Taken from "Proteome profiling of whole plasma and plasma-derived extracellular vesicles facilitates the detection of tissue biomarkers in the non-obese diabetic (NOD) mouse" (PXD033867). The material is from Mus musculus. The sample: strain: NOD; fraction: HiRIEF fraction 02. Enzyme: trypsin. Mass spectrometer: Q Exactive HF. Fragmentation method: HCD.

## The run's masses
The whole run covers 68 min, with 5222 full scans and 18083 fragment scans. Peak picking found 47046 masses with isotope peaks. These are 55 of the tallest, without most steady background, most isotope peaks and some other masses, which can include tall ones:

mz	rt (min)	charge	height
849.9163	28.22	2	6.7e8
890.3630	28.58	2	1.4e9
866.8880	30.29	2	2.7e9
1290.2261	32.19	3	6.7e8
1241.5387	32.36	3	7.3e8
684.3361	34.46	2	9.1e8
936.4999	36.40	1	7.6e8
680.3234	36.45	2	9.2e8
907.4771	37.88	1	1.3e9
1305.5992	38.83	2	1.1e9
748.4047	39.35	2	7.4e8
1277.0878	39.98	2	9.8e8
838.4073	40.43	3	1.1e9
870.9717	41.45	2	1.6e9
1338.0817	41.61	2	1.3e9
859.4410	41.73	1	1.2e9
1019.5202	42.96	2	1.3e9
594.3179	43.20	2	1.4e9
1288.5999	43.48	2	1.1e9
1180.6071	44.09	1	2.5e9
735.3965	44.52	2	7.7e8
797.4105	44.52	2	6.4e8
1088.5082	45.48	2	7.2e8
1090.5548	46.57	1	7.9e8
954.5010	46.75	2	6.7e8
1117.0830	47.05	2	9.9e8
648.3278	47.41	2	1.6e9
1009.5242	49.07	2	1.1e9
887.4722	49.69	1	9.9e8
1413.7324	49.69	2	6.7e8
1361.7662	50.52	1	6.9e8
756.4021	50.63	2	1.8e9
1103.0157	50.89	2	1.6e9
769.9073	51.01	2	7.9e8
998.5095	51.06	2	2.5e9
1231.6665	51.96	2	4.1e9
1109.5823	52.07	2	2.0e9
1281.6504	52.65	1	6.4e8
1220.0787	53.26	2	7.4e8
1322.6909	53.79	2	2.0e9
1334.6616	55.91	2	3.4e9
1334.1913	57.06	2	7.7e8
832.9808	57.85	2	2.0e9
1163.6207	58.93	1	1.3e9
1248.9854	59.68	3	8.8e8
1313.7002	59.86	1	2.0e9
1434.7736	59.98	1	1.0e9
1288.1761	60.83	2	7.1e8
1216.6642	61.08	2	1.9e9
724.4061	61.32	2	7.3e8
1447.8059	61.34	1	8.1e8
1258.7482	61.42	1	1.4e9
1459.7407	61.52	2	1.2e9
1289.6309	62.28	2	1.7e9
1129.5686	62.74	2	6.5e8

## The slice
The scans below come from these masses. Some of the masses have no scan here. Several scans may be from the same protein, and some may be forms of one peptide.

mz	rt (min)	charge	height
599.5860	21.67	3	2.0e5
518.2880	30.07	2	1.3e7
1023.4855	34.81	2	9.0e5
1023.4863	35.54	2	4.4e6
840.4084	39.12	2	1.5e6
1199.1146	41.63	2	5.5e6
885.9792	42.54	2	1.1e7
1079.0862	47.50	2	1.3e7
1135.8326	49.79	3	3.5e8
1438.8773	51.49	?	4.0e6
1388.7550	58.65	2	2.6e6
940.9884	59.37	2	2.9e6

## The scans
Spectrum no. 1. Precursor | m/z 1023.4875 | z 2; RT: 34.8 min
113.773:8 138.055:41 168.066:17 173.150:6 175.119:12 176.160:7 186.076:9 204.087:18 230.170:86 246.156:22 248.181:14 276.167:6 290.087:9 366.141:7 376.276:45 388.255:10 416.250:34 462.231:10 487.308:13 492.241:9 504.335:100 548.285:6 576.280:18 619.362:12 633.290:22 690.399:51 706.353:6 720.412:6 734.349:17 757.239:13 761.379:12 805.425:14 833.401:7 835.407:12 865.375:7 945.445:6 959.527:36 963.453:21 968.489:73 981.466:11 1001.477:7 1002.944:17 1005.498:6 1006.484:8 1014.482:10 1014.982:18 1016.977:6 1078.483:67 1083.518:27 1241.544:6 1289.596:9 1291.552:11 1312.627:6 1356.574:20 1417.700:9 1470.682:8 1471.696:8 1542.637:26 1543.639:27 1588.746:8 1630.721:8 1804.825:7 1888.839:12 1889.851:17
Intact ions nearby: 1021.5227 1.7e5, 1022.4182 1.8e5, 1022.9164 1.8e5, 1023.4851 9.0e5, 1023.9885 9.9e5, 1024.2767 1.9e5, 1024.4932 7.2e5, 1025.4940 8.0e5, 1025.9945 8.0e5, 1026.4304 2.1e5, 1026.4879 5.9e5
Best match: [+229.1629]-WC[+57.0215]GTTQN[+0.9840]YDADQK[+229.1629]
Conf.: 0.99
Protein: Fibronectin (Fn1, P11276)
Matched peaks: 230.17 -> whole tag | 376.28 -> y1 | 388.26 -> a1 | 416.25 -> b1 | 487.31 -> y2-NH3 | 504.34 -> y2 | 548.29 -> a2 | 576.28 -> b2 | 619.36 -> y3 | 690.40 -> y4 | 706.35 -> a4 | 734.35 -> b4 | 805.43 -> y5 | 945.45 -> b6-H2O | 963.45 -> b6 | 968.49 -> y6 | 1014.48 -> parent-H2O++ | 1014.98 -> parent-NH3++ | 1078.48 -> b7 | 1083.52 -> y7 | 1241.54 -> b8 | 1312.63 -> y9 | 1356.57 -> b9 | 1470.68 -> y11 | 1471.70 -> y11 isotope | 1542.64 -> b11 | 1543.64 -> b11 isotope | 1630.72 -> y12

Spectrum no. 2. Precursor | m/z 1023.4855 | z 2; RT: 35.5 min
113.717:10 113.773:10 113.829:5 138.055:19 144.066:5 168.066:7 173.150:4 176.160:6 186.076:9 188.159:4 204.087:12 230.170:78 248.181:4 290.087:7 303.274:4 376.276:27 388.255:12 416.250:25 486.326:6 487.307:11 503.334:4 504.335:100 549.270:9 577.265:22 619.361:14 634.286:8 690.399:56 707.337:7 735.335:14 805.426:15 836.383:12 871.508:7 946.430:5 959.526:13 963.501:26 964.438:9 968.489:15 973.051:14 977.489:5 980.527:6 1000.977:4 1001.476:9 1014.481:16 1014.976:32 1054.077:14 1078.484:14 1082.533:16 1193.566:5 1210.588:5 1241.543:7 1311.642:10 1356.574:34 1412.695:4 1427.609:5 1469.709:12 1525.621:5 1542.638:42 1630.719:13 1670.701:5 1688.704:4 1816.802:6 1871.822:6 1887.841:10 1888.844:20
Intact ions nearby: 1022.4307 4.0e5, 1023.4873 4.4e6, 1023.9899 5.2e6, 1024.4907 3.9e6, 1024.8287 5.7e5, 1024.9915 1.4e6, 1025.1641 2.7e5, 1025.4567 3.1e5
Best match: unknown

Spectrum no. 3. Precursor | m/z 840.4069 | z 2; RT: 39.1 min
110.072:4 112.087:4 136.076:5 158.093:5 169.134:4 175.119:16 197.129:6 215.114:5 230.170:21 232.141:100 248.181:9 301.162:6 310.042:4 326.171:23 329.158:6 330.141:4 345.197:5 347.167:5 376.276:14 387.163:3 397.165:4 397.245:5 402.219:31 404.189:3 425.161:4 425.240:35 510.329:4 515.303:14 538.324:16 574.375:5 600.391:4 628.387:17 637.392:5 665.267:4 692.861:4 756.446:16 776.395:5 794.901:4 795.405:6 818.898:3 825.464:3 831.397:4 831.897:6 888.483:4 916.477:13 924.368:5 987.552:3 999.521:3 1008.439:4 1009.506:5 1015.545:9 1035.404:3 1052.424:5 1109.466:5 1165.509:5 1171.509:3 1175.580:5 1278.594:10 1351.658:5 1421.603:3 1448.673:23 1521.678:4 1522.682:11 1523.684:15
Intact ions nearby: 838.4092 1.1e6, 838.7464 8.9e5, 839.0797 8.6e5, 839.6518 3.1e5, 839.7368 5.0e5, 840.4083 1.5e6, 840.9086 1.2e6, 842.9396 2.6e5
Best match: [+229.1629]-GN[+0.9840]LLQC[+57.0215]VC[+57.0215]TGN[+0.9840]GR
Conf.: 0.98
Protein: Fibronectin (Fn1, P11276)
Matched peaks: 112.09 -> immonium R-NH3 | 158.09 -> y1-NH3 | 175.12 -> y1 | 215.11 -> y2-NH3 | 230.17 -> whole tag | 232.14 -> y2 | 329.16 -> y3-H2O | 330.14 -> y3-NH3 | 347.17 -> y3 | 387.16 -> y4-NH3 | 402.22 -> b2 | 404.19 -> y4 | 515.30 -> b3 | 600.39 -> a4 | 628.39 -> b4 | 665.27 -> y6 | 756.45 -> b5 | 831.40 -> parent-H2O++ | 831.90 -> parent-NH3++ | 888.48 -> a6 | 916.48 -> b6 | 924.37 -> y8 | 987.55 -> a7 | 1015.55 -> b7 | 1035.40 -> y9-NH3 | 1052.42 -> y9 | 1165.51 -> y10 | 1175.58 -> b8 | 1278.59 -> y11 | 1448.67 -> b11

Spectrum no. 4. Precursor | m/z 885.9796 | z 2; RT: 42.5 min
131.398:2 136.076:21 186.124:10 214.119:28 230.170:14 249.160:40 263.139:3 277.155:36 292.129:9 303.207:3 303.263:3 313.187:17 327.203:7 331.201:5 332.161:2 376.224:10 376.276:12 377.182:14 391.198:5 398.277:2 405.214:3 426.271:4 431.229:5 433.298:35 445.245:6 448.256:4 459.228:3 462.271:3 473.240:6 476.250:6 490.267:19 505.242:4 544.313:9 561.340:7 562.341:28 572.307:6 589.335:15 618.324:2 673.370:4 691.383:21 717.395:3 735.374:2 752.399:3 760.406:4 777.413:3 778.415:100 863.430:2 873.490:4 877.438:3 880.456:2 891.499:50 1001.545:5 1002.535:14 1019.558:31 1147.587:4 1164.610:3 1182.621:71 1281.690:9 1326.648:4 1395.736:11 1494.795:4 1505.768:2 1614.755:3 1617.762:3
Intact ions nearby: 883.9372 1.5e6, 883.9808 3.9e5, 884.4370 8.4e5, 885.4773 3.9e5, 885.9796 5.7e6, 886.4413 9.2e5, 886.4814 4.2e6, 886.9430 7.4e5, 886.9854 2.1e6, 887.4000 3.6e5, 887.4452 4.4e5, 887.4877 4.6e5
Best match: YIVNVYQISEEGK[+229.1629]
Conf.: 0.99
Protein: Fibronectin (Fn1, P11276)
Matched peaks: 136.08 -> immonium Y | 186.12 -> int. VN-CO | 214.12 -> int. VN | 230.17 -> whole tag | 249.16 -> a2 | 263.14 -> int. VY | 277.16 -> b2 | 292.13 -> int. YQ | 313.19 -> int. VNV | 327.20 -> int. IVN | 376.22 -> b3 | 376.28 -> y1 | 377.18 -> int. NVY | 391.20 -> int. VYQ | 405.21 -> int. YQI | 426.27 -> int. IVNV | 433.30 -> y2 | 462.27 -> a4 | 473.24 -> b4-NH3 | 476.25 -> int. VNVY | 490.27 -> b4 | 505.24 -> int. NVYQ | 561.34 -> a5 | 562.34 -> y3 | 572.31 -> b5-NH3 | 589.34 -> b5 | 673.37 -> y4-H2O | 691.38 -> y4 | 735.37 -> b6-NH3 | 752.40 -> b6 | 760.41 -> y5-H2O | 778.42 -> y5 | 863.43 -> b7-NH3 | 873.49 -> y6-H2O | 880.46 -> b7 | 891.50 -> y6 | 1001.55 -> y7-H2O | 1002.54 -> y7-NH3 | 1019.56 -> y7 | 1164.61 -> y8-H2O | 1182.62 -> y8 | 1281.69 -> y9 | 1395.74 -> y10 | 1494.80 -> y11

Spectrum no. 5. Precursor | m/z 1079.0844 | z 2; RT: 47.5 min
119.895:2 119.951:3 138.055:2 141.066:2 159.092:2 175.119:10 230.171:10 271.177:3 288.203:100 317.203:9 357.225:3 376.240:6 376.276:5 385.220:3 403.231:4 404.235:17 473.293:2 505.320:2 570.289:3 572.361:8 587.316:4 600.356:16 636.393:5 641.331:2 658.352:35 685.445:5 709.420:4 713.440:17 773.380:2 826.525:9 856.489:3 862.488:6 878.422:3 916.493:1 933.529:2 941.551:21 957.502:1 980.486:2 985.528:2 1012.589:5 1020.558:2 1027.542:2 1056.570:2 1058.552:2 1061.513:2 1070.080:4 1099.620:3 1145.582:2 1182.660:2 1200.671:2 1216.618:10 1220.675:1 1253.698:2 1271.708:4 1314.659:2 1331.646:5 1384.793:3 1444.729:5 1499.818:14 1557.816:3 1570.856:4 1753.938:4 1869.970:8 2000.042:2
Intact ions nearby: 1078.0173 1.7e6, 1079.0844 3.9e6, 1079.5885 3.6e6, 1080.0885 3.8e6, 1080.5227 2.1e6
Best match: [+229.1629]-SSPVIIDASTAIDAPSN[+0.9840]LR
Conf.: 0.99
Protein: Fibronectin (Fn1, P11276)
Matched peaks: 175.12 -> y1 | 230.17 -> whole tag | 271.18 -> y2-NH3 | 288.20 -> y2 | 317.20 -> b1 | 376.24 -> a2 | 385.22 -> y3-H2O | 403.23 -> y3 | 404.24 -> b2 | 473.29 -> a3 | 570.29 -> y5-NH3 | 572.36 -> a4 | 587.32 -> y5 | 600.36 -> b4 | 641.33 -> y6-NH3 | 658.35 -> y6 | 685.45 -> a5 | 713.44 -> b5 | 773.38 -> y7 | 826.53 -> b6 | 941.55 -> b7 | 957.50 -> y9 | 1012.59 -> b8 | 1058.55 -> y10 | 1070.08 -> parent-H2O++ | 1099.62 -> b9 | 1145.58 -> y11 | 1182.66 -> b10-H2O | 1200.67 -> b10 | 1216.62 -> y12 | 1253.70 -> b11-H2O | 1271.71 -> b11 | 1331.65 -> y13 | 1384.79 -> b12 | 1444.73 -> y14 | 1499.82 -> b13 | 1557.82 -> y15 | 1570.86 -> b14 | 1753.94 -> y17 | 1869.97 -> b17

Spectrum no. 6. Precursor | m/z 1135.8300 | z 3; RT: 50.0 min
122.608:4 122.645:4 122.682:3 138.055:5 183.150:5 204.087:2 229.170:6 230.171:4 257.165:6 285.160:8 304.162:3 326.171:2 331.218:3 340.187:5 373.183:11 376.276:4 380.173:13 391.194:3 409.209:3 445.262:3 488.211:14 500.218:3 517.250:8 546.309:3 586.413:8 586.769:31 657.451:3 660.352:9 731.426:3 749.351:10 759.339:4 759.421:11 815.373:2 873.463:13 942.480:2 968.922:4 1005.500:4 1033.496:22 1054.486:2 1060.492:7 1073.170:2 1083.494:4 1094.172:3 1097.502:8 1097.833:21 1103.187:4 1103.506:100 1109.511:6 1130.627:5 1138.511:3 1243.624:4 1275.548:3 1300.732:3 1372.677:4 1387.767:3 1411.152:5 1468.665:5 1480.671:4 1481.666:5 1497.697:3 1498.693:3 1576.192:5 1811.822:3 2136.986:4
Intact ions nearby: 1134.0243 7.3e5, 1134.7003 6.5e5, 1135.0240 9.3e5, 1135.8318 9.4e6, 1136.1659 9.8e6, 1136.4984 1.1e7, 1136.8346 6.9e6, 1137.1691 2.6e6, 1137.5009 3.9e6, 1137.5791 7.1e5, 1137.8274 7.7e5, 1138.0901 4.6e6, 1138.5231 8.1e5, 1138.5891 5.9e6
Best match: [+229.1629]-TNTNVNC[+57.0215]PIEC[+57.0215]FMPLDVQADRDDS[+79.9663]RE
Conf.: 0.95
Protein: Fibronectin (Fn1, P11276)
Matched peaks: 230.17 -> whole tag | 304.16 -> y2 | 326.17 -> int. PLD | 331.22 -> b1 | 340.19 -> int. PIE | 373.18 -> y3-H3PO4 | 380.17 -> y6-H3PO4++ | 445.26 -> b2 | 488.21 -> y4-H3PO4 | 500.22 -> int. C[+57.0215]PIE | 546.31 -> b3 | 586.77 -> y10-H3PO4++ | 660.35 -> b4 | 731.43 -> a5 | 749.35 -> y13-H3PO4++ | 759.34 -> y6-H3PO4 | 759.42 -> b5 | 873.46 -> b6 | 1005.50 -> a7 | 1033.50 -> b7 | 1243.62 -> b9 | 1372.68 -> b10 | 1497.70 -> y13-H3PO4 | 1498.69 -> y13-H3PO4 isotope

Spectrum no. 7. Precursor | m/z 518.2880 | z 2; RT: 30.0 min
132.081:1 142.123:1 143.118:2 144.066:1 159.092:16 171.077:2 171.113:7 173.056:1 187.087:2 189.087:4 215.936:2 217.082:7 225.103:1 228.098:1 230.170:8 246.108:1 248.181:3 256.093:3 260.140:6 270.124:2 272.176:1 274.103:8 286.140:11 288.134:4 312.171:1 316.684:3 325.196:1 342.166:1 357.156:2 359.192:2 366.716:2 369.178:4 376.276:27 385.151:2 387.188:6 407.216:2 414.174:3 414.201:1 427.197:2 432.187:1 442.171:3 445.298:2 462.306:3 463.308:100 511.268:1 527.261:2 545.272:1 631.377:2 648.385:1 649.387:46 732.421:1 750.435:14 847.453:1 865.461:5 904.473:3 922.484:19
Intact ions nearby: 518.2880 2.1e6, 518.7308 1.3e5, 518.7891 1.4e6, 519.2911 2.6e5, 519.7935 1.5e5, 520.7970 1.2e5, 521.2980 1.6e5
Best match: IGDTWSK[+229.1629]
Conf.: 0.99
Protein: Fibronectin (Fn1, P11276)
Matched peaks: 143.12 -> a2 | 159.09 -> immonium W | 171.11 -> b2 | 173.06 -> int. GD | 189.09 -> int. DT-CO | 217.08 -> int. DT | 230.17 -> whole tag | 256.09 -> int. GDT-H2O | 260.14 -> int. TW-CO | 270.12 -> int. TW-H2O | 274.10 -> int. GDT | 286.14 -> b3 | 288.13 -> int. TW | 359.19 -> a4 | 366.72 -> y4-H2O++ | 369.18 -> b4-H2O | 376.28 -> y1 | 387.19 -> b4 | 445.30 -> y2-H2O | 463.31 -> y2 | 631.38 -> y3-H2O | 649.39 -> y3 | 732.42 -> y4-H2O | 750.44 -> y4 | 847.45 -> y5-H2O | 865.46 -> y5 | 904.47 -> y6-H2O | 922.48 -> y6

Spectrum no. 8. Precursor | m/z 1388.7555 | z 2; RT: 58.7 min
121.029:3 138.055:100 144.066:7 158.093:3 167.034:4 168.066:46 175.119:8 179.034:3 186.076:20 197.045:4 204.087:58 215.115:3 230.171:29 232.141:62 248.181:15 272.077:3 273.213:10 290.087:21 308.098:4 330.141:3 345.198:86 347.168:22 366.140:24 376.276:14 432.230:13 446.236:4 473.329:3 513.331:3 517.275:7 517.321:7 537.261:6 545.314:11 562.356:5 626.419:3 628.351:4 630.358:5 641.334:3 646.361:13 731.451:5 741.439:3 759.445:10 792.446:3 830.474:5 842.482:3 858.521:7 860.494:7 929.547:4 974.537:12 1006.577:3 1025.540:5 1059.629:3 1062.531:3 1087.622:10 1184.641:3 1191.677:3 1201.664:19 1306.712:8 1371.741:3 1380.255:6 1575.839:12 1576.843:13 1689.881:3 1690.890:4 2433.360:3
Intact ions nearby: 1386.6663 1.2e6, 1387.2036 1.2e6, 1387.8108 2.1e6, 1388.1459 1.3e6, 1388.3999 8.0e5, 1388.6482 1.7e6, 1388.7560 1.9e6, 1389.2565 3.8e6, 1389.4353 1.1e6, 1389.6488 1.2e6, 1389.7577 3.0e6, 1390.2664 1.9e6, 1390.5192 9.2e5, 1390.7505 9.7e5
Best match: [+229.1629]-N[+0.9840]SITLTNLNPGTEYVVSIIAVN[+0.9840]GR
Conf.: 0.99
Protein: Fibronectin (Fn1, P11276)
Matched peaks: 158.09 -> y1-NH3 | 175.12 -> y1 | 215.12 -> y2-NH3 | 230.17 -> whole tag | 232.14 -> y2 | 330.14 -> y3-NH3 | 345.20 -> b1 | 347.17 -> y3 | 432.23 -> b2 | 446.24 -> y4 | 517.28 -> y5 | 517.32 -> a3 | 545.31 -> b3 | 628.35 -> b4-H2O | 630.36 -> y6 | 646.36 -> b4 | 731.45 -> a5 | 741.44 -> b5-H2O | 759.45 -> b5 | 830.47 -> y8 | 842.48 -> b6-H2O | 860.49 -> b6 | 929.55 -> y9 | 974.54 -> b7 | 1059.63 -> a8 | 1087.62 -> b8 | 1184.64 -> b9-NH3 | 1191.68 -> y11 | 1201.66 -> b9 | 1575.84 -> y15 | 1576.84 -> y15 isotope | 1689.88 -> y16 | 1690.89 -> y16 isotope

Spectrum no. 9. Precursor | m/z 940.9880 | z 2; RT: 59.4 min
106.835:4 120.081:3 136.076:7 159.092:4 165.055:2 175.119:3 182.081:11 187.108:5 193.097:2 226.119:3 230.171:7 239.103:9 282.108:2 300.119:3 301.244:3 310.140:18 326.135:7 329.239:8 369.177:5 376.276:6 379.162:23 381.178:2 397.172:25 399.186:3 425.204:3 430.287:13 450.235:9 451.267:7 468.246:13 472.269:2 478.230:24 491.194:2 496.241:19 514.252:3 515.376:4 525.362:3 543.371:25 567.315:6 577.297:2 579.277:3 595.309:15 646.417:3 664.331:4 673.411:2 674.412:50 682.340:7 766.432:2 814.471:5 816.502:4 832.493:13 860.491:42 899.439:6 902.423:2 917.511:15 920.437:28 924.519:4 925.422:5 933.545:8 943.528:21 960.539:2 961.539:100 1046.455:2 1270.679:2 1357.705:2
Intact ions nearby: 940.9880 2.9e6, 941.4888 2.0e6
Best match: [+229.1629]-VTIMWTPPDSVVSGY
Conf.: 0.99
Protein: Fibronectin (Fn1, P11276)
Matched peaks: 136.08 -> immonium Y | 159.09 -> immonium W | 182.08 -> y1 | 187.11 -> int. SV | 230.17 -> whole tag | 239.10 -> y2 | 282.11 -> int. PDS-H2O | 300.12 -> int. PDS | 301.24 -> a1 | 310.14 -> int. PPD | 326.14 -> y3 | 329.24 -> b1 | 397.17 -> int. PPDS | 399.19 -> int. PDSV | 425.20 -> y4 | 430.29 -> b2 | 496.24 -> int. PPDSV | 515.38 -> a3 | 525.36 -> b3-H2O | 543.37 -> b3 | 595.31 -> int. PPDSVV | 646.42 -> a4 | 674.41 -> b4 | 832.49 -> a5 | 860.49 -> b5 | 902.42 -> y9-H2O | 920.44 -> y9 | 933.55 -> a6 | 943.53 -> b6-H2O | 961.54 -> b6 | 1270.68 -> b9 | 1357.71 -> b10

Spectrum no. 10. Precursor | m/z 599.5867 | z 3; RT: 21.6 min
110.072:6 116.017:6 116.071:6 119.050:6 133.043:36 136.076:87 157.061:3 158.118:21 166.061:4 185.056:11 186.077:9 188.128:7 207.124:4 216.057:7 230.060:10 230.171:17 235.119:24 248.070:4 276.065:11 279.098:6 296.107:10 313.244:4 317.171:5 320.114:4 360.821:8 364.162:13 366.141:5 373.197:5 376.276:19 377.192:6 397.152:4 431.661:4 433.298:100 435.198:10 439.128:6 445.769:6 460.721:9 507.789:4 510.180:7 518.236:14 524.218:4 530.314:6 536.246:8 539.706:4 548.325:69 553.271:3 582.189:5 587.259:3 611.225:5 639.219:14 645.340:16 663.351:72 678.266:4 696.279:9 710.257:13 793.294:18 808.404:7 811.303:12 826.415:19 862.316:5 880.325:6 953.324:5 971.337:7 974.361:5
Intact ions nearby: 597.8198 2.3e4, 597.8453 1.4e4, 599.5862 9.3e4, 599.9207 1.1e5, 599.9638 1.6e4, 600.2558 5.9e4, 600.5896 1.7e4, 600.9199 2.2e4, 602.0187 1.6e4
Best match: C[+57.0215]DPHEATC[+57.0215]YDDGK[+229.1629]
Conf.: 0.99
Protein: Fibronectin (Fn1, P11276)
Matched peaks: 110.07 -> immonium H | 133.04 -> a1 | 136.08 -> immonium Y | 207.12 -> int. PH-CO | 230.17 -> whole tag | 235.12 -> int. PH | 248.07 -> a2 | 276.07 -> b2 | 279.10 -> int. YD | 320.11 -> b5++ | 364.16 -> int. PHE | 376.28 -> y1 | 397.15 -> b7-H2O++ | 433.30 -> y2 | 435.20 -> int. PHEA | 439.13 -> int. C[+57.0215]YD | 510.18 -> b4 | 530.31 -> y3-H2O | 536.25 -> int. PHEAT | 548.33 -> y3 | 611.23 -> a5 | 639.22 -> b5 | 645.34 -> y4-H2O | 663.35 -> y4 | 696.28 -> int. PHEATC[+57.0215] | 710.26 -> b6 | 793.29 -> b7-H2O | 808.40 -> y5-H2O | 811.30 -> b7 | 826.42 -> y5 | 953.32 -> b8-H2O | 971.34 -> b8

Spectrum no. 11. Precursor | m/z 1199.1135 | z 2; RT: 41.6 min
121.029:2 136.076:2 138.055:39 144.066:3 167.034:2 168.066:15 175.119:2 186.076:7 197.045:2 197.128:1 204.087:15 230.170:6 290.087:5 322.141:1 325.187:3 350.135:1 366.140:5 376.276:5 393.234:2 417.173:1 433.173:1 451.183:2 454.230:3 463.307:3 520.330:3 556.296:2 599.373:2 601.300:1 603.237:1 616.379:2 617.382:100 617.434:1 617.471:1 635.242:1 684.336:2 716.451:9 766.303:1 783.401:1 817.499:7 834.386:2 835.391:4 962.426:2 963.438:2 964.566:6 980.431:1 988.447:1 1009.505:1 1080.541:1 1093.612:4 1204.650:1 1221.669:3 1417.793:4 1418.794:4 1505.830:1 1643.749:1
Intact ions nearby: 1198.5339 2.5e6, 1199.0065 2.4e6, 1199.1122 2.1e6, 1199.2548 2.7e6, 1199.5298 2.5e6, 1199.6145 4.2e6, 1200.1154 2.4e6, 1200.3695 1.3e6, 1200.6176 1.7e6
Best match: ITYGETGGNSPVQEFTVPGSK[+229.1629]
Conf.: 0.99
Protein: Fibronectin (Fn1, P11276)
Matched peaks: 136.08 -> immonium Y | 197.13 -> b2-H2O | 230.17 -> whole tag | 322.14 -> int. TYG | 325.19 -> int. PVQ | 350.14 -> int. YGE | 376.28 -> y1 | 451.18 -> int. TYGE | 454.23 -> int. PVQE | 463.31 -> y2 | 520.33 -> y3 | 599.37 -> y4-H2O | 601.30 -> int. PVQEF | 617.38 -> y4 | 716.45 -> y5 | 817.50 -> y6 | 962.43 -> b10-H2O | 963.44 -> b10-H2O isotope | 964.57 -> y7 | 980.43 -> b10 | 1093.61 -> y8 | 1204.65 -> y9-NH3 | 1221.67 -> y9 | 1417.79 -> y11 | 1418.79 -> y11 isotope

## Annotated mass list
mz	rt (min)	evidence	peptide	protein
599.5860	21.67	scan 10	C[+57.0215]DPHEATC[+57.0215]YDDGK[+229.1629]	Fn1
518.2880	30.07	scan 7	IGDTWSK[+229.1629]	Fn1
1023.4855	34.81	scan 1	[+229.1629]-WC[+57.0215]GTTQN[+0.9840]YDADQK[+229.1629]	Fn1
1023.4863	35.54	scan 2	not assigned	-
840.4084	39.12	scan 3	[+229.1629]-GN[+0.9840]LLQC[+57.0215]VC[+57.0215]TGN[+0.9840]GR	Fn1
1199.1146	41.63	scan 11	ITYGETGGNSPVQEFTVPGSK[+229.1629]	Fn1
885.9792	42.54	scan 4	YIVNVYQISEEGK[+229.1629]	Fn1
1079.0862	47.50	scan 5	[+229.1629]-SSPVIIDASTAIDAPSN[+0.9840]LR	Fn1
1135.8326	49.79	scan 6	[+229.1629]-TNTNVNC[+57.0215]PIEC[+57.0215]FMPLDVQADRDDS[+79.9663]RE	Fn1
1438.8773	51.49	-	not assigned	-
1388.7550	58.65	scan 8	[+229.1629]-N[+0.9840]SITLTNLNPGTEYVVSIIAVN[+0.9840]GR	Fn1
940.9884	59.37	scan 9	[+229.1629]-VTIMWTPPDSVVSGY	Fn1

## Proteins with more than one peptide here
- Scans 1, 3, 4, 5, 6, 7, 8, 9, 10 and 11: 10 peptides of Fibronectin (Fn1, P11276). These scans cover residues 243-249, 254-266, 445-457, 785-797, 922-936, 1501-1524, 1570-1590, 1982-2000, 2378-2390 and 2452-2477 of its 2477 residues.